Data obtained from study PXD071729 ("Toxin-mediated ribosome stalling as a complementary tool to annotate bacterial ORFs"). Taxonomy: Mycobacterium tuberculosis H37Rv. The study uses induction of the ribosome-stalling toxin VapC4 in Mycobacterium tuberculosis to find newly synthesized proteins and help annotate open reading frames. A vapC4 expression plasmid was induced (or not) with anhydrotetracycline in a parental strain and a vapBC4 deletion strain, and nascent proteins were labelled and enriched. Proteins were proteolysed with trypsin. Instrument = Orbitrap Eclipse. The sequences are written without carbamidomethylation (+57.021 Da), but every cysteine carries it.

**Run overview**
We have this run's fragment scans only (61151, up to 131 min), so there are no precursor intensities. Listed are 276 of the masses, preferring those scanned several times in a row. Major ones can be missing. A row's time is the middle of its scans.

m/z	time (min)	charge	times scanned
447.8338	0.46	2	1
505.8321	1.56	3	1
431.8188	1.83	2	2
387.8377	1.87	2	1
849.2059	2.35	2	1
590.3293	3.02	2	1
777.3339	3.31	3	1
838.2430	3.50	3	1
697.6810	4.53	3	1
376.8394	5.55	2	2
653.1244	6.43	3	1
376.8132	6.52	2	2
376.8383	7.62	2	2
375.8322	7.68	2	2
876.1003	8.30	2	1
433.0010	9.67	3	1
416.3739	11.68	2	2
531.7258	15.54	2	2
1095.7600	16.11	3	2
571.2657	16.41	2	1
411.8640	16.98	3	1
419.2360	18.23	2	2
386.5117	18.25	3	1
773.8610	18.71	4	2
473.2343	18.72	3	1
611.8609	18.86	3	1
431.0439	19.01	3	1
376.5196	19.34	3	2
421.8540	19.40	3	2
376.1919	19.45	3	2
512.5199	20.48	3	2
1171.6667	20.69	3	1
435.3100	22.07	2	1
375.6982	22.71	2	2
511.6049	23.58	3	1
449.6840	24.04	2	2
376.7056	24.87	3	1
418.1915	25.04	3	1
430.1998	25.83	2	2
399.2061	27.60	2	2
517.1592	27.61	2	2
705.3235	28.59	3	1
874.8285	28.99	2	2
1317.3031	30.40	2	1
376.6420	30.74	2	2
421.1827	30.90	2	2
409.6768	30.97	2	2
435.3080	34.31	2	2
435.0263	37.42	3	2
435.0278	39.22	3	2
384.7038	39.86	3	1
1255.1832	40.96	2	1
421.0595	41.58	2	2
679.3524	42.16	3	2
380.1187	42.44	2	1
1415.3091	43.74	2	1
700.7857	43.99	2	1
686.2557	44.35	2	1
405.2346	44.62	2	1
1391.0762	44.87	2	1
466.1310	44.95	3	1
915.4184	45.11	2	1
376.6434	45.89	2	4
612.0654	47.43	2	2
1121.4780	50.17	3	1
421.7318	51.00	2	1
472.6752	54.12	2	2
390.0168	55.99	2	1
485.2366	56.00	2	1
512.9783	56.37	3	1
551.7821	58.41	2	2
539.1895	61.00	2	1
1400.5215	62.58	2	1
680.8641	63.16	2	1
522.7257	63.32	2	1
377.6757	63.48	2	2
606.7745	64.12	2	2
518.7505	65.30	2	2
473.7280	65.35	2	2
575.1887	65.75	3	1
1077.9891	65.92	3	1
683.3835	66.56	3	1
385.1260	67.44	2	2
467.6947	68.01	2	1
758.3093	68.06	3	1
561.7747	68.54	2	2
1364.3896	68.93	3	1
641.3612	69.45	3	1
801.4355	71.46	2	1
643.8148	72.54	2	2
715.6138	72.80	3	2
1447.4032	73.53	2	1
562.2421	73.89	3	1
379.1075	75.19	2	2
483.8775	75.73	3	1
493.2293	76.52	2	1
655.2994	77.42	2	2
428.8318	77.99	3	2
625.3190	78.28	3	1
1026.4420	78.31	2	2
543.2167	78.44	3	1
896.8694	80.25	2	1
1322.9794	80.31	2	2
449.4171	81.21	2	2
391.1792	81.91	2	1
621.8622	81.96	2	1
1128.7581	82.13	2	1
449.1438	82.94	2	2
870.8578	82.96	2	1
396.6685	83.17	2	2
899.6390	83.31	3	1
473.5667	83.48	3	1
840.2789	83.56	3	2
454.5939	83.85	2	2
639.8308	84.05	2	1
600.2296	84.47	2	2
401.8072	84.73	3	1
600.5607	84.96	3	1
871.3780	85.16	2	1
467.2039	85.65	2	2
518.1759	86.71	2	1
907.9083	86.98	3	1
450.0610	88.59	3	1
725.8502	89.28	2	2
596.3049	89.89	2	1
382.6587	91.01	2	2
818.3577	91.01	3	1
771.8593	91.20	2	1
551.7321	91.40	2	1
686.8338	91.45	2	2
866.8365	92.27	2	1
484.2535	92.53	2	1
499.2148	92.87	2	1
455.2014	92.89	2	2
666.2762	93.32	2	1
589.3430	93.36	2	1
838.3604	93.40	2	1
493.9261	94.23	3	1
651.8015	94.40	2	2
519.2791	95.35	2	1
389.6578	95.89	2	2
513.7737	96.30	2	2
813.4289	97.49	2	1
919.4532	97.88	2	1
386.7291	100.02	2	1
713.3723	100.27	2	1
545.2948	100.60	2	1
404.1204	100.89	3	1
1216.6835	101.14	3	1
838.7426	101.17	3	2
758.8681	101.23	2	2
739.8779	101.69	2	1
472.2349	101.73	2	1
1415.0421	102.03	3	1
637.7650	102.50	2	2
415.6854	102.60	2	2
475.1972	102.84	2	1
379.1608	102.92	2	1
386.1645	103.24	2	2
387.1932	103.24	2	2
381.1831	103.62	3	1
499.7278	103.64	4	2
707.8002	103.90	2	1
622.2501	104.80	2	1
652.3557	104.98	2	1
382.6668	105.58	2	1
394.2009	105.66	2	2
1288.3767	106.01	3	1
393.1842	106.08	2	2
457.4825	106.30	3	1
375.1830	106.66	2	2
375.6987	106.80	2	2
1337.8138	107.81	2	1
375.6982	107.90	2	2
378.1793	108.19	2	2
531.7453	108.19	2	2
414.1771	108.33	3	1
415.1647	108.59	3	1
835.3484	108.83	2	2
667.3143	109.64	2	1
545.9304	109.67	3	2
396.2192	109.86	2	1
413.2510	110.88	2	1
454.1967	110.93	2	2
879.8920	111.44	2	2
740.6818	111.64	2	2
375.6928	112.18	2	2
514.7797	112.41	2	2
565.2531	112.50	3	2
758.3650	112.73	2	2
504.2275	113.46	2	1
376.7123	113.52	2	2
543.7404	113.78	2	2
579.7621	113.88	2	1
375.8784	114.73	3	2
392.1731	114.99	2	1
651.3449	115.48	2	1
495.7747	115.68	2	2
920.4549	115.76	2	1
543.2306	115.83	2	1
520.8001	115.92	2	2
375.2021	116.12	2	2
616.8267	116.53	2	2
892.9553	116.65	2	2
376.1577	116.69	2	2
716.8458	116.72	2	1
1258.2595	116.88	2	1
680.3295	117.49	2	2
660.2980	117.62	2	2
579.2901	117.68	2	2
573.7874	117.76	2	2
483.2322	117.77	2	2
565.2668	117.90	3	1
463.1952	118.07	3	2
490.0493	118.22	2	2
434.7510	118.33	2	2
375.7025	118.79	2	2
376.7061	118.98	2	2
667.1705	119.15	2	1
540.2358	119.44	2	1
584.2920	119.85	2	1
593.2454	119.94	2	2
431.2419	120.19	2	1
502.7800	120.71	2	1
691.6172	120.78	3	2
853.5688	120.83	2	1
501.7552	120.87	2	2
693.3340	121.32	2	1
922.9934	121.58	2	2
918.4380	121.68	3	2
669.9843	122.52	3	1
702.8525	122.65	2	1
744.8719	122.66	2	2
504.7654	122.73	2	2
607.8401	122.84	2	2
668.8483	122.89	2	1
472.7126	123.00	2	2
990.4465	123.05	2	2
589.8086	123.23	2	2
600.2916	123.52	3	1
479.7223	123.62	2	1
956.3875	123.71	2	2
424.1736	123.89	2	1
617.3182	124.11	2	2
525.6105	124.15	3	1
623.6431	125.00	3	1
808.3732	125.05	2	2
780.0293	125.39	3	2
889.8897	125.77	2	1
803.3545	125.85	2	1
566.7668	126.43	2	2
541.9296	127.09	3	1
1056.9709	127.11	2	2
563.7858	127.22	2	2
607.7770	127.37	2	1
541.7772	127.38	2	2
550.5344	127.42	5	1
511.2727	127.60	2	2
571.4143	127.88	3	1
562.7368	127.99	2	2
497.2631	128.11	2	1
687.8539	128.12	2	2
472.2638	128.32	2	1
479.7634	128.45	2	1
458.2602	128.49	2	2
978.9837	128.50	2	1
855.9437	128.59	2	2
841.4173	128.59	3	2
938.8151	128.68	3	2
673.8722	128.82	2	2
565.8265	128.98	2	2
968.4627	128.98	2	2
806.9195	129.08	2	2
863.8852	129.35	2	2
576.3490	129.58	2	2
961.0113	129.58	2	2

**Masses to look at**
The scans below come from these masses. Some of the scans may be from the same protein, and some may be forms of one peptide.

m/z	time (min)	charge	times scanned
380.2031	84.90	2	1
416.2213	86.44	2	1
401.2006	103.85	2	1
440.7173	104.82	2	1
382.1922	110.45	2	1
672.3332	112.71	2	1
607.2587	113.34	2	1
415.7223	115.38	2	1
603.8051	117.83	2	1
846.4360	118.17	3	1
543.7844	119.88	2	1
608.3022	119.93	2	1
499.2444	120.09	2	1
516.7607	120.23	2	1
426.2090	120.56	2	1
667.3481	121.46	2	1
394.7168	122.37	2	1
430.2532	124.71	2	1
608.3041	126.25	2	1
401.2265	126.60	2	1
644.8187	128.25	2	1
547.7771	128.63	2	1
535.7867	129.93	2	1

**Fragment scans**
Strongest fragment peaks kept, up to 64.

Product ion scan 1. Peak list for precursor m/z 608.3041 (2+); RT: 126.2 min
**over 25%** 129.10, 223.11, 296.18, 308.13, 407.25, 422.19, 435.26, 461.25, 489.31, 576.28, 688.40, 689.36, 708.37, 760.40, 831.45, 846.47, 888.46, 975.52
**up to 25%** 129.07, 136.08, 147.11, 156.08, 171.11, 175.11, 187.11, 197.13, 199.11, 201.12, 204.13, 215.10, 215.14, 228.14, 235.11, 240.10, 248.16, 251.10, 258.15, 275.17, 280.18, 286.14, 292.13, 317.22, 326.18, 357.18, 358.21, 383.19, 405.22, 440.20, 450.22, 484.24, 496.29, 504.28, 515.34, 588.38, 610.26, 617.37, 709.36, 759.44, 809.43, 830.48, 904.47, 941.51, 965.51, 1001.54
Leading candidate: SYGVTPDAVIGH
Confidence in the match: 0.99
Alternative assignments: nothing close
From: Phenolphthiocerol/phthiocerol polyketide synthase subunit C (ppsC, P96202)
Fragment assignments: 156.08 is y1; 326.18 is y3; 496.29 is y5; 708.37 is y7; 809.43 is y8; 405.22 is y8²⁺; 965.51 is y10; 251.10 is b2; 308.13 is b3; 223.11 is a2; 136.08 is Y immonium

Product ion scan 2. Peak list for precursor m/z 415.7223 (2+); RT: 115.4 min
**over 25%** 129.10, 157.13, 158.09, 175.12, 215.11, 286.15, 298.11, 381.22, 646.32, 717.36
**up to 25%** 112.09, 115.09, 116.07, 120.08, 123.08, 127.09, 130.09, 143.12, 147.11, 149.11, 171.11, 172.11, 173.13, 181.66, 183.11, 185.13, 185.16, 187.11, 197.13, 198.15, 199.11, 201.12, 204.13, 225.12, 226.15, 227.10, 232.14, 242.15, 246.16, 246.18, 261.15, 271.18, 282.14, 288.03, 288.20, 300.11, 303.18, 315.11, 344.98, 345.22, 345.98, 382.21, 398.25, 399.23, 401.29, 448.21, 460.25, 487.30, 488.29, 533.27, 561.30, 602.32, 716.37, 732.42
Leading candidate: IAGEDVAR
Confidence in the match: 0.99
Alternative assignments: nothing close
From: HTH-type transcriptional regulator Rv0324 (Rv0324, O08446)
Fragment assignments: 175.12 is y1; 246.16 is y2; 345.22 is y3; 460.25 is y4; 646.32 is y6; 717.36 is y7; 185.13 is b2; 242.15 is b3; 158.09 is y1-NH3; 286.15 is y5-H2O²⁺; 157.13 is a2; 112.09 is R-NH3 immonium

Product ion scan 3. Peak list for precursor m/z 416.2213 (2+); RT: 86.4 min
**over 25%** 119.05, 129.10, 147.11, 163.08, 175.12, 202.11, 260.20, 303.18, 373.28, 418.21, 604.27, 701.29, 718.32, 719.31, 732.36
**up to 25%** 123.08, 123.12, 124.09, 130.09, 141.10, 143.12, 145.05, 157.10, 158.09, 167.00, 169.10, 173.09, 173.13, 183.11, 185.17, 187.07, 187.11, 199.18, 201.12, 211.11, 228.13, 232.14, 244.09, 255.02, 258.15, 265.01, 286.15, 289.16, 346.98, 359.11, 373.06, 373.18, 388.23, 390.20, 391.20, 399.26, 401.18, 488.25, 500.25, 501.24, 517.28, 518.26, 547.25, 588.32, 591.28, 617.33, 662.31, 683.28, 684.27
Leading candidate: VSNEVQR
Confidence in the match: 0.90
Alternative assignments: nothing close
From: Carboxylic ester hydrolase (lipT, O53488)
Fragment assignments: 175.12 is y1; 303.18 is y2; 732.36 is y6; 187.11 is b2; 158.09 is y1-NH3; 286.15 is y2-NH3; 169.10 is b2-H2O

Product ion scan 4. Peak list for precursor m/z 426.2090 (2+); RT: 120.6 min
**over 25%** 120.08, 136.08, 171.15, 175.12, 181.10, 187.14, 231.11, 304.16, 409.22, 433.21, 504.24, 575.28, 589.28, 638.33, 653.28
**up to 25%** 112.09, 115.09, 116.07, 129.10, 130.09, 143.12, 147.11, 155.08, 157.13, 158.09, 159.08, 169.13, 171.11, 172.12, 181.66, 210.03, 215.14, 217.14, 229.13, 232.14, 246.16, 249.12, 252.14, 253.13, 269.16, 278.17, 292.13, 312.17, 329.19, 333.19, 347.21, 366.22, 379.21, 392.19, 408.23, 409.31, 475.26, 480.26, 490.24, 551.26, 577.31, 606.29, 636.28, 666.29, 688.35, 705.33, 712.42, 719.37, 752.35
Leading candidate: VVAEM[+15.9949]MR
Confidence in the match: 0.45
Alternative assignments: VVAEMM[+15.9949]R [0.25]; EGSPTFGR with an M+1 precursor [0.10]
From: Molybdopterin molybdenumtransferase 2 (moaE2, P9WJQ5), if the peptide is right
Fragment assignments, taking the likeliest candidate: 175.12 is y1; 653.28 is y5; 752.35 is y6; 158.09 is y1-NH3; 589.28 is y5-CH4SO; 171.15 is a2; 112.09 is R-NH3 immonium

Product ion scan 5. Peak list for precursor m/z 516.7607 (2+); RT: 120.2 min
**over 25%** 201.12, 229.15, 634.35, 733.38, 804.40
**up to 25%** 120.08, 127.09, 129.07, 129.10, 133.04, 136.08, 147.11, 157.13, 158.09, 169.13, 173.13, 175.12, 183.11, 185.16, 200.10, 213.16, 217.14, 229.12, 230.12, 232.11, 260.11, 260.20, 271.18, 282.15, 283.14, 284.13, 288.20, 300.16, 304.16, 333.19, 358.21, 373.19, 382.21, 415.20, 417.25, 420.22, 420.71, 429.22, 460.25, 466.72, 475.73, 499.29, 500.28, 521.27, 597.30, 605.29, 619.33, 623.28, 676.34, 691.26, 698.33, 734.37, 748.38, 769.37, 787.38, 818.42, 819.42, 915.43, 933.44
Leading candidate: VEAGCVIER
Confidence in the match: 0.99
Alternative assignments: nothing close
From: Mannose-1-phosphate guanylyltransferase (manB, L7N6A5)
Fragment assignments: 175.12 is y1; 304.16 is y2; 417.25 is y3; 676.34 is y5; 804.40 is y7; 933.44 is y8; 229.12 is b2; 300.16 is b3; 158.09 is y1-NH3; 499.29 is y4-NH3; 787.38 is y7-NH3; 915.43 is y8-H2O; 282.15 is b3-H2O; 201.12 is a2; 129.07 is AG internal; 185.16 is VI-CO internal; 213.16 is VI internal; 232.11 is CV-CO internal; 260.11 is CV internal; 373.19 is CVI internal; 133.04 is C(cam) immonium

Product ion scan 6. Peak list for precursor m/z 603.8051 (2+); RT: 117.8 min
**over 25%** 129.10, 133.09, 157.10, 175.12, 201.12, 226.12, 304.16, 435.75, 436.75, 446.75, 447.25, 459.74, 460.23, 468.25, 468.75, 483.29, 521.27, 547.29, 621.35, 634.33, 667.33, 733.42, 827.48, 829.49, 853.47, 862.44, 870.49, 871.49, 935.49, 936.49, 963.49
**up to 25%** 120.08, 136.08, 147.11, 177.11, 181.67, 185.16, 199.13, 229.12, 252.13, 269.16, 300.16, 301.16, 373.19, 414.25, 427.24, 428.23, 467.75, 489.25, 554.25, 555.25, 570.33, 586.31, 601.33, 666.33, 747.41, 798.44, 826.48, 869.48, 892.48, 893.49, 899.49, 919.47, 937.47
Leading candidate: GSVTDLSPGM[+15.9949]VK
Confidence in the match: 0.90
Alternative assignments: nothing close
From: Conserved protein (Rv3038c, I6YAZ1)
Fragment assignments: 147.11 is y1; 547.29 is y5; 634.33 is y6; 747.41 is y7; 862.44 is y8; 963.49 is y9; 129.10 is y1-H2O; 483.29 is y5-CH4SO; 570.33 is y6-CH4SO; 798.44 is y8-CH4SO; 899.49 is y9-CH4SO; 226.12 is b3-H2O

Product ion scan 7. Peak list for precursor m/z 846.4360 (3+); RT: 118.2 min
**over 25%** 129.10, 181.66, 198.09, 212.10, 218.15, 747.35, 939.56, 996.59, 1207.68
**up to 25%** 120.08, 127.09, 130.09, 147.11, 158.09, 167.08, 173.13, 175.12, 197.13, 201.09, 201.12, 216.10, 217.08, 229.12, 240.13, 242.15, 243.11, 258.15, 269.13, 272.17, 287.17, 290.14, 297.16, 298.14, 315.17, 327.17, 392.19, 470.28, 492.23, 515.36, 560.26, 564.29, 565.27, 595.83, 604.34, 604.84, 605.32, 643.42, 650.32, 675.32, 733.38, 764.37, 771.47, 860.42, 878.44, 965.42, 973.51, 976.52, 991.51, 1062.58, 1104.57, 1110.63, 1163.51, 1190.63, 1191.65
Leading candidate: GSAVNQDGASSGVTVPNGPAQQALLAK
Confidence in the match: 0.90
Alternative assignments: nothing close
From: Phenolphthiocerol/phthiocerol polyketide synthase subunit C (ppsC, P96202)
Fragment assignments: 147.11 is y1; 218.15 is y2; 515.36 is y5; 643.42 is y6; 771.47 is y7; 939.56 is y9; 470.28 is y9²⁺; 996.59 is y10; 1110.63 is y11; 1207.68 is y12; 604.34 is y12²⁺; 216.10 is b3; 315.17 is b4; 129.10 is y1-H2O; 130.09 is y1-NH3; 201.12 is y2-NH3; 1190.63 is y12-NH3; 595.83 is y12-NH3²⁺; 198.09 is b3-H2O; 297.16 is b4-H2O; 287.17 is a4; 240.13 is SAV-H2O internal; 258.15 is SAV internal; 269.13 is PNG internal; 565.27 is PNGPAQ internal; 604.84 is y12²⁺ iso1

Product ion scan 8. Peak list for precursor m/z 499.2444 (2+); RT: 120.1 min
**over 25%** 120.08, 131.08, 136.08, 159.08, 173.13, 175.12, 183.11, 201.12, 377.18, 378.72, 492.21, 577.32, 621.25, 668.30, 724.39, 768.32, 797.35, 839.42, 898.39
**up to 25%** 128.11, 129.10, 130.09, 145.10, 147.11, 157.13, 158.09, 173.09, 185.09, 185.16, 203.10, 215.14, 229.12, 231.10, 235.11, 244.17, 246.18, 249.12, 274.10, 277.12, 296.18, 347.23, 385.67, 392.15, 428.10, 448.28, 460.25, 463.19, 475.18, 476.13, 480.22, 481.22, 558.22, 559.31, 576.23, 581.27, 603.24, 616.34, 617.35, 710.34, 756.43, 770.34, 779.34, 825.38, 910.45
Leading candidate: SADFETTVK
Confidence in the match: 0.99
Alternative assignments: nothing close
From: Ribonuclease P protein component (rnpA, P9WGZ3)
Fragment assignments: 147.11 is y1; 246.18 is y2; 347.23 is y3; 448.28 is y4; 577.32 is y5; 724.39 is y6; 839.42 is y7; 910.45 is y8; 159.08 is b2; 274.10 is b3; 129.10 is y1-H2O; 130.09 is y1-NH3; 559.31 is y5-H2O; 131.08 is a2; 392.15 is DFE internal; 120.08 is F immonium

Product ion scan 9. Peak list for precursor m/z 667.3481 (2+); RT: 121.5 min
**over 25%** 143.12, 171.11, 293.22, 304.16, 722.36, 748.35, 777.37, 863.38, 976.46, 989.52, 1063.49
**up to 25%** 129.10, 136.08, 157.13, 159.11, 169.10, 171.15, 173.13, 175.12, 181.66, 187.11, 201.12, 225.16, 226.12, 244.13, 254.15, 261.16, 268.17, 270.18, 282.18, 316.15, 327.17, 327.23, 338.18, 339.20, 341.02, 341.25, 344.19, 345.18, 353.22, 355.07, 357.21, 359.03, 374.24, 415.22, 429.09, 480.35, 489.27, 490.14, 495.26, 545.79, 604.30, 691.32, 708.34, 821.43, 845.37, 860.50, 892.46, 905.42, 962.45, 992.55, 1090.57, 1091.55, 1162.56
Leading candidate: GSVTPAVSQFNAR
Confidence in the match: 0.99
Alternative assignments: nothing close
From: Immunogenic protein MPT63 (mpt63, P9WIP1)
Fragment assignments: 175.12 is y1; 722.36 is y6; 821.43 is y7; 892.46 is y8; 989.52 is y9; 495.26 is y9²⁺; 1090.57 is y10; 545.79 is y10²⁺; 244.13 is b3; 345.18 is b4; 226.12 is b3-H2O; 327.17 is b4-H2O; 268.17 is PAV internal
Probable co-eluting peptide: AVVSIDGSDDLNK [z=2] - 171.11 is b2; 261.16 is y2; 270.18 is b3; 357.21 is b4; 374.24 is y3; 489.27 is y4; 748.35 is y7; 863.38 is y8; 976.46 is y9; 1063.49 is y10; 1162.56 is y11

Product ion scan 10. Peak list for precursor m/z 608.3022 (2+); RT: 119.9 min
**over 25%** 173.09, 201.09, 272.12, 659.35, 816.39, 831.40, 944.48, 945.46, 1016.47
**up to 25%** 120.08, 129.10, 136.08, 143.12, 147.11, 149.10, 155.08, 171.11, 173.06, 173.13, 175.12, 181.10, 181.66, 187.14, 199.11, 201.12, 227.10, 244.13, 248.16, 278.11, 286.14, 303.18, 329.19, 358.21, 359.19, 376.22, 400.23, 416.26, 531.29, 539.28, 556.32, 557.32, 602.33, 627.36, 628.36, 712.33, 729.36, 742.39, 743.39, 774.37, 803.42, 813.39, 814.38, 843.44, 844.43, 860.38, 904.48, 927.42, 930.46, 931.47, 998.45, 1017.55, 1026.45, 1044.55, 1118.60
Leading candidate: DGVIGDGADIGAR
Confidence in the match: 0.99
Alternative assignments: nothing close
From: Mannose-1-phosphate guanylyltransferase (manB, L7N6A5)
Fragment assignments: 175.12 is y1; 303.18 is y3; 416.26 is y4; 531.29 is y5; 602.33 is y6; 659.35 is y7; 774.37 is y8; 831.40 is y9; 944.48 is y10; 173.06 is b2; 272.12 is b3; 813.39 is y9-H2O; 814.38 is y9-NH3; 244.13 is a3; 286.14 is IGD internal
Probable co-eluting peptide: VALSTDAGVAPGR [z=2] - 171.11 is b2; 329.19 is y3; 400.23 is y4; 556.32 is y6; 627.36 is y7; 742.39 is y8; 930.46 is y10

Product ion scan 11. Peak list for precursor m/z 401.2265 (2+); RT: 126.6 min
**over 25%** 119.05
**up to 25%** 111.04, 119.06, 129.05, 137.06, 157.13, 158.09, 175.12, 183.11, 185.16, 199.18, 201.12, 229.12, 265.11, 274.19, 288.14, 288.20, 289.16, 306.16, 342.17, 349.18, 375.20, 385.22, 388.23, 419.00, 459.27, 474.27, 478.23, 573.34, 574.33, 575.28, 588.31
Leading candidate: DLVVAER
Confidence in the match: 0.70
Alternative assignments: nothing close
From: Pyrroline-5-carboxylate reductase (proC, P9WHU7) (or a close relative), if the peptide is right
Fragment assignments: 175.12 is y1; 375.20 is y3; 474.27 is y4; 573.34 is y5; 229.12 is b2; 158.09 is y1-NH3; 201.12 is a2

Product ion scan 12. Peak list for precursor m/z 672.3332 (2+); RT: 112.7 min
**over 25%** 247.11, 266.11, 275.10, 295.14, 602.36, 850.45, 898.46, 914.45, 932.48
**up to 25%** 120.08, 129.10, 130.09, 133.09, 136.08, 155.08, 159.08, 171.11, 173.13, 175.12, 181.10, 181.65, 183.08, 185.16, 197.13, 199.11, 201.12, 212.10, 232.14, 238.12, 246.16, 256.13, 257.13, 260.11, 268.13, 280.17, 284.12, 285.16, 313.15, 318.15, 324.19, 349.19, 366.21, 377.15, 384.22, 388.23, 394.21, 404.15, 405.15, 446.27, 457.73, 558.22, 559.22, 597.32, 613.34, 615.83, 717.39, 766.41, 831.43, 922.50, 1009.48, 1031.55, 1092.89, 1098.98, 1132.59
Leading candidate: VAM[+15.9949]QPGMPQGVGR
Confidence in the match: 0.70
Alternative assignments: VAMQPGM[+15.9949]PQGVGR [0.20]
The doubt is over which residue is modified.
From: Molybdopterin molybdenumtransferase 2 (moaE2, P9WJQ5)
Fragment assignments, taking the likeliest candidate: 175.12 is y1; 232.14 is y2; 388.23 is y4; 613.34 is y6; 898.46 is y9; 171.11 is b2; 318.15 is b3; 1009.48 is y10-NH3

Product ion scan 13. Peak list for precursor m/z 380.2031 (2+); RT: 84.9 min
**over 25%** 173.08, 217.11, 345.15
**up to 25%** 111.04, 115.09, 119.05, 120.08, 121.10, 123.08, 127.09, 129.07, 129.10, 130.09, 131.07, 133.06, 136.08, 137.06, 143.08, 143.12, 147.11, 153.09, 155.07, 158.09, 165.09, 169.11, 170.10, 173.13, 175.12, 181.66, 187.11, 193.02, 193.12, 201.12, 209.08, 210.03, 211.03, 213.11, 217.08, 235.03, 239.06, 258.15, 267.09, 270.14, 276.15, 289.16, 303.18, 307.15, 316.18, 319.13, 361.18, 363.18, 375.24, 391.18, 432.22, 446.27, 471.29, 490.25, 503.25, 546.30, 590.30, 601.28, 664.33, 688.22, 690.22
Leading candidate: [+42.0106]-LTAAADR
Confidence in the match: 0.70
Alternative assignments: nothing close
From: Carboxylic ester hydrolase (lipT, O53488), if the peptide is right
Fragment assignments: 175.12 is y1; 361.18 is y3; 432.22 is y4; 503.25 is y5; 158.09 is y1-NH3

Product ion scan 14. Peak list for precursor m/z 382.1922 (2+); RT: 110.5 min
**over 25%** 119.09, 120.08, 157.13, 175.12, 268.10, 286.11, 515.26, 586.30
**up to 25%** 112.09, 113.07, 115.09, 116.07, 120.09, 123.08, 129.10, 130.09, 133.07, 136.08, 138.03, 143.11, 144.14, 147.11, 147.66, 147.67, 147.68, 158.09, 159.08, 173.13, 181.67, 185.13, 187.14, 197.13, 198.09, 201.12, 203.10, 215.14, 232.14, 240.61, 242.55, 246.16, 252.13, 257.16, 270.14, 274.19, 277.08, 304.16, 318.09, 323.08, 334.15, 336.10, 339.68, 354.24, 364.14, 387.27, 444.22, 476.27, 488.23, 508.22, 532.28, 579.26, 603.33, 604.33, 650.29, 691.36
Leading candidate: LAAGM[+15.9949]ER
Confidence in the match: 0.99
Alternative assignments: nothing close
From: Uncharacterized HTH-type transcriptional regulator Rv0681 (Rv0681, O53789)
Fragment assignments: 175.12 is y1; 304.16 is y2; 508.22 is y4; 579.26 is y5; 650.29 is y6; 185.13 is b2; 158.09 is y1-NH3; 444.22 is y4-CH4SO; 515.26 is y5-CH4SO; 586.30 is y6-CH4SO; 157.13 is a2; 112.09 is R-NH3 immonium

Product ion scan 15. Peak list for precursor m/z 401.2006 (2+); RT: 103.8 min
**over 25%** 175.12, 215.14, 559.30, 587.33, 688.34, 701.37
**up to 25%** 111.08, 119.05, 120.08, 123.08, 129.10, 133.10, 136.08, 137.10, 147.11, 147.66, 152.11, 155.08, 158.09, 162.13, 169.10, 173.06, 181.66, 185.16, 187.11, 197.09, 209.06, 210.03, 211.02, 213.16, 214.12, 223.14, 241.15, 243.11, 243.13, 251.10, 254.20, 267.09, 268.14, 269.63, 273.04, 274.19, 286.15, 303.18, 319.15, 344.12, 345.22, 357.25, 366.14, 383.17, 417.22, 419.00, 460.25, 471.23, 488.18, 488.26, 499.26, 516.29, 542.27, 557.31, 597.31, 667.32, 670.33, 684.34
Leading candidate: [+42.0106]-MAPDAVR
Confidence in the match: 0.70
Alternative assignments: ENPDAVR with an M+1 precursor [0.10]
Different peptides fit this precursor.
From: HTH-type transcriptional regulator Rv0324 (Rv0324, O08446), if the peptide is right
Fragment assignments, taking the likeliest candidate: 175.12 is y1; 274.19 is y2; 345.22 is y3; 460.25 is y4; 557.31 is y5; 158.09 is y1-NH3
Probable co-eluting peptide: LEAANQR [z=2] - 243.13 is b2; 303.18 is y2; 417.22 is y3; 488.26 is y4; 559.30 is y5; 688.34 is y6

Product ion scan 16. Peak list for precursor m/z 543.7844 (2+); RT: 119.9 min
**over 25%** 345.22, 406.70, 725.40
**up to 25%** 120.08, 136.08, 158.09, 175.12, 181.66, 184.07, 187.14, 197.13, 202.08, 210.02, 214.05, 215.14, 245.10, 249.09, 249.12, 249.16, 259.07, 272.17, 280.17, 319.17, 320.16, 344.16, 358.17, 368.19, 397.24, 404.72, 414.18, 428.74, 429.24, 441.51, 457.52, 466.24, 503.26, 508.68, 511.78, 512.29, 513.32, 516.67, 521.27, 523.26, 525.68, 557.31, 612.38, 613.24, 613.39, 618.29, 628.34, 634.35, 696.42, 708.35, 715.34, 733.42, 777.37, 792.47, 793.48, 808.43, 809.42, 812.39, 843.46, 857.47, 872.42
Leading candidate: ITM[+15.9949]PAPDGIR
Confidence in the match: 0.99
Alternative assignments: nothing close
From: Doxorubicin resistance ATP-binding protein DrrA (drrA, P9WQL9)
Fragment assignments: 175.12 is y1; 345.22 is y3; 557.31 is y5; 628.34 is y6; 725.40 is y7; 872.42 is y8; 215.14 is b2; 158.09 is y1-NH3; 808.43 is y8-CH4SO; 197.13 is b2-H2O; 344.16 is b3-H2O; 187.14 is a2; 511.78 is p-CH4SO²⁺

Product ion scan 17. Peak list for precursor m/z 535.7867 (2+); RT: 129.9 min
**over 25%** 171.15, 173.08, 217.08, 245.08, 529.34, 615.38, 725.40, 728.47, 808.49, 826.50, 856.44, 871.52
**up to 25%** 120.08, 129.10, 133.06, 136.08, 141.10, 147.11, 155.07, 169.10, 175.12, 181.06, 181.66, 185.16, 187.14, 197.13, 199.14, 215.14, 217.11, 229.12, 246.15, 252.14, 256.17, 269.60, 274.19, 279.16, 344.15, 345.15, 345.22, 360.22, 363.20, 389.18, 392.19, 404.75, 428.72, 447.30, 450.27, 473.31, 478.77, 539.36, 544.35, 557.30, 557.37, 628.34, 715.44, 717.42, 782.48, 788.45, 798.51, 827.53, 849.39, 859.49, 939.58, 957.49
Relative to scan 16, the neutral mass is about 16.00 Da lighter. Shared peaks include that scan's b2, y1, y3, y5, y6 and y7. Moved by the same mass: scan 16's y8 to 856.44.
Leading candidate: ITMPAPDGIR
Confidence in the match: 0.99
Alternative assignments: nothing close
From: Doxorubicin resistance ATP-binding protein DrrA (drrA, P9WQL9)
Fragment assignments: 175.12 is y1; 345.22 is y3; 557.30 is y5; 279.16 is y5²⁺; 628.34 is y6; 725.40 is y7; 363.20 is y7²⁺; 856.44 is y8; 428.72 is y8²⁺; 957.49 is y9; 215.14 is b2; 197.13 is b2-H2O; 187.14 is a2
Probable co-eluting peptide: DEVLAAINVK [z=2] - 147.11 is y1; 245.08 is b2; 344.15 is b3; 360.22 is y3; 473.31 is y4; 544.35 is y5; 615.38 is y6; 728.47 is y7; 827.53 is y8

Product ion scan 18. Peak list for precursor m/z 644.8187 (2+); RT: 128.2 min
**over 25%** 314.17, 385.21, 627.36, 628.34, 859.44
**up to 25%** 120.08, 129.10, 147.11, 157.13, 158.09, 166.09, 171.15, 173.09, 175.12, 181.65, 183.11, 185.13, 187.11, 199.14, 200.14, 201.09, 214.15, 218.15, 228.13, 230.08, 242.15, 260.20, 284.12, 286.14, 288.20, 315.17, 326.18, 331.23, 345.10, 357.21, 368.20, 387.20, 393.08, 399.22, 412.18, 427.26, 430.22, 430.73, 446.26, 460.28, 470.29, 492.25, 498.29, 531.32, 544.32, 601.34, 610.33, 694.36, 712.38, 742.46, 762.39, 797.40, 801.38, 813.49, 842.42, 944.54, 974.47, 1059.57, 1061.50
Leading candidate: NDDMAVVVNGVR
Confidence in the match: 0.90
Alternative assignments: nothing close
From: Doxorubicin resistance ATP-binding protein DrrA (drrA, P9WQL9)
Fragment assignments: 175.12 is y1; 544.32 is y5; 742.46 is y7; 813.49 is y8; 944.54 is y9; 1059.57 is y10; 230.08 is b2; 345.10 is b3; 158.09 is y1-NH3

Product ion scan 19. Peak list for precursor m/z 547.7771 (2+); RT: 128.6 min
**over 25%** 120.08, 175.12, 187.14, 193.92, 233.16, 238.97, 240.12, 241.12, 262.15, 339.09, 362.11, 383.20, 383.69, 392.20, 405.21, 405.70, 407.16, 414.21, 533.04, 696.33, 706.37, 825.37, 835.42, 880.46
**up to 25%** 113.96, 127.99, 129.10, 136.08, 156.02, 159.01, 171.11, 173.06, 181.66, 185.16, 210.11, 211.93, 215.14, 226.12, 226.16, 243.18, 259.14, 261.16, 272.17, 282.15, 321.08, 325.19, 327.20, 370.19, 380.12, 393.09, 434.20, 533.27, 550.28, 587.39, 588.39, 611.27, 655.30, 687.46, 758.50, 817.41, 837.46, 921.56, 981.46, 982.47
Leading candidate: LGVEYVGDSR
Confidence in the match: 0.90
Alternative assignments: nothing close
From: Phenolphthiocerol/phthiocerol polyketide synthase subunit C (ppsC, P96202)
Fragment assignments: 175.12 is y1; 262.15 is y2; 434.20 is y4; 533.27 is y5; 696.33 is y6; 825.37 is y7; 981.46 is y9; 171.11 is b2; 136.08 is Y immonium

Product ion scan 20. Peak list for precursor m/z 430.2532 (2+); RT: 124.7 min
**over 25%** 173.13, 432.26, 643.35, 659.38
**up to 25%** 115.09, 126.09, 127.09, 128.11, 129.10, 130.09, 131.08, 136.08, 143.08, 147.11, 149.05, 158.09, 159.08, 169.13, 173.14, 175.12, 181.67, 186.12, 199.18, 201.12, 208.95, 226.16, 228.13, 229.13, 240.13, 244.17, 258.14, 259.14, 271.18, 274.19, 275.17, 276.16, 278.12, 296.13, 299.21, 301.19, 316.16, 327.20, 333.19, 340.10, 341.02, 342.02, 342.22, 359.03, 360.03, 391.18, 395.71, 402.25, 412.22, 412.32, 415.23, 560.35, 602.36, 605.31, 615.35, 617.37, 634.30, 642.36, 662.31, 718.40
Leading candidate: none found

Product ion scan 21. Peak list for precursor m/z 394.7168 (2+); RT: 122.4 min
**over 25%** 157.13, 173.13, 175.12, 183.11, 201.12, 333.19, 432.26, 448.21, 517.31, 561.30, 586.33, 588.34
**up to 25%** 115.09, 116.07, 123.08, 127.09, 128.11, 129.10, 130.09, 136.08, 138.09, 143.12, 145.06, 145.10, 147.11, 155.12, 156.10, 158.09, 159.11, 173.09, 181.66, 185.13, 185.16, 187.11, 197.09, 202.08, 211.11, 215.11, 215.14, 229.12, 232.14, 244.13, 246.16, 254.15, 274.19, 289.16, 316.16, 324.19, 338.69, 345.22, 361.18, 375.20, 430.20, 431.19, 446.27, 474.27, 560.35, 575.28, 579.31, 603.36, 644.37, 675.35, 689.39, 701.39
Leading candidate: SGGLVEAR
Confidence in the match: 0.90
Alternative assignments: nothing close
From: HTH-type transcriptional regulator Rv0324 (Rv0324, O08446)
Fragment assignments: 175.12 is y1; 246.16 is y2; 375.20 is y3; 474.27 is y4; 644.37 is y6; 701.39 is y7; 145.06 is b2; 202.08 is b3; 158.09 is y1-NH3; 229.12 is y4-NH3²⁺
Probable co-eluting peptide: VTAALTGR [z=2] - 201.12 is b2; 232.14 is y2; 333.19 is y3; 446.27 is y4; 517.31 is y5; 588.34 is y6; 689.39 is y7

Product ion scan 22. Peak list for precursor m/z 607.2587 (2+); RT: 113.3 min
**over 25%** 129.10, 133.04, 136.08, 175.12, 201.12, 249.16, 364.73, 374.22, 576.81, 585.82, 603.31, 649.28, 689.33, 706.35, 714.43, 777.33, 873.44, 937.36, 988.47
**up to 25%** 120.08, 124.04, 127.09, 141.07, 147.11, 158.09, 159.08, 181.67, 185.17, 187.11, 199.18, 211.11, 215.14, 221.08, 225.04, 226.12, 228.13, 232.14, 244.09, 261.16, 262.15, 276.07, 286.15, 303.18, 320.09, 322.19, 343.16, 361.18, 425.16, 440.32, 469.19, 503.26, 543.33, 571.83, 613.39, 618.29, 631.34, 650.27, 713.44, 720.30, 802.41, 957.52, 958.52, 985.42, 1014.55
Leading candidate: LYCGACDAGAR
Confidence in the match: 0.99
Alternative assignments: nothing close
From: Probable nicotinate-nucleotide adenylyltransferase (nadD, P9WJJ5)
Fragment assignments: 175.12 is y1; 303.18 is y3; 374.22 is y4; 649.28 is y6; 720.30 is y7; 777.33 is y8; 937.36 is y9; 469.19 is y9²⁺; 158.09 is y1-NH3; 286.15 is y3-NH3; 249.16 is a2; 244.09 is DAG internal; 133.04 is C(cam) immonium; 136.08 is Y immonium

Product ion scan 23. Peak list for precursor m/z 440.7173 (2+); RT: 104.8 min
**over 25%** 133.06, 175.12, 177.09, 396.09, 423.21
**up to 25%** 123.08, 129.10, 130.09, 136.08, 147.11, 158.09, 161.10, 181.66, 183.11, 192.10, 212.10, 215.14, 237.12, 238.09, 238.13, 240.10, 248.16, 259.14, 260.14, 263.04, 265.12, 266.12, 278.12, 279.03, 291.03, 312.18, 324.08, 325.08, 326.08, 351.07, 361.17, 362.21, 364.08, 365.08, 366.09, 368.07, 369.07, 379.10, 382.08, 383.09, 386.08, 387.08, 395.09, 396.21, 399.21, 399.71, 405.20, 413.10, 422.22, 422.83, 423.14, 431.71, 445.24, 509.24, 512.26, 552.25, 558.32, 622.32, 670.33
Leading candidate: [-17.0265]-QVSAAEHR
Confidence in the match: 0.95
Alternative assignments: nothing close
From: Probable nicotinate-nucleotide adenylyltransferase (nadD, P9WJJ5)
Fragment assignments: 175.12 is y1; 312.18 is y2; 512.26 is y4; 670.33 is y6; 158.09 is y1-NH3; 423.21 is y3-H2O; 183.11 is a2; 431.71 is p-H2O²⁺

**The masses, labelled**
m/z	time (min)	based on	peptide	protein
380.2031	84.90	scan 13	[+42.0106]-LTAAADR (uncertain)	lipT, if the peptide is right
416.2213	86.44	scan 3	VSNEVQR	lipT
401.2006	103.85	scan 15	[+42.0106]-MAPDAVR (uncertain)	Rv0324, if the peptide is right
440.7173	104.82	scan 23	[-17.0265]-QVSAAEHR	nadD
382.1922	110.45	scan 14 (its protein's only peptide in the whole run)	LAAGM[+15.9949]ER	Rv0681 (rests on one peptide)
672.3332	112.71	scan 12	VAM[+15.9949]QPGMPQGVGR (site uncertain)	moaE2
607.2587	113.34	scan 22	LYCGACDAGAR	nadD
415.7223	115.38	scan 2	IAGEDVAR	Rv0324
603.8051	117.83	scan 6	GSVTDLSPGM[+15.9949]VK	Conserved protein (I6YAZ1)
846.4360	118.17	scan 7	GSAVNQDGASSGVTVPNGPAQQALLAK	ppsC
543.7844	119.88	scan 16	ITM[+15.9949]PAPDGIR	drrA
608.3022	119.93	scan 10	DGVIGDGADIGAR	manB
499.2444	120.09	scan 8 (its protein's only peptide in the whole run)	SADFETTVK	rnpA (rests on one peptide)
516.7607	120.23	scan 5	VEAGCVIER	manB
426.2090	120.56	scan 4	VVAEM[+15.9949]MR (only a guess)	moaE2, if the peptide is right
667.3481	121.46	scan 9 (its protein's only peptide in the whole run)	GSVTPAVSQFNAR	mpt63 (rests on one peptide)
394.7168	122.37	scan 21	SGGLVEAR	Rv0324
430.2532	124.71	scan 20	unassigned	-
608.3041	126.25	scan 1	SYGVTPDAVIGH	ppsC
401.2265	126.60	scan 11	DLVVAER (uncertain)	proC (or a close relative), if the peptide is right
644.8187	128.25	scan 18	NDDMAVVVNGVR	drrA
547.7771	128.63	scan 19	LGVEYVGDSR	ppsC
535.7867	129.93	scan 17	ITMPAPDGIR	drrA

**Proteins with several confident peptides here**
- Scans 1, 7 and 19: 3 peptides of Phenolphthiocerol/phthiocerol polyketide synthase subunit C (ppsC, P96202). These scans cover residues 301-327, 648-659 and 1639-1648 of its 2188 residues.
- Scans 2 and 21: 2 peptides of HTH-type transcriptional regulator Rv0324 (Rv0324, O08446). These scans cover residues 64-71 and 81-88 of its 226 residues. Scan 15 may belong here too.
- Scans 5 and 10: 2 peptides of Mannose-1-phosphate guanylyltransferase (manB, L7N6A5). These scans cover residues 296-304 and 321-333 of its 359 residues.
- Scans 16, 17 and 18: 2 peptides of Doxorubicin resistance ATP-binding protein DrrA (drrA, P9WQL9). These scans cover residues 3-14 and 272-281 of its 331 residues.
- Scans 22 and 23: 2 peptides of Probable nicotinate-nucleotide adenylyltransferase (nadD, P9WJJ5). These scans cover residues 45-52 and 193-203 of its 214 residues.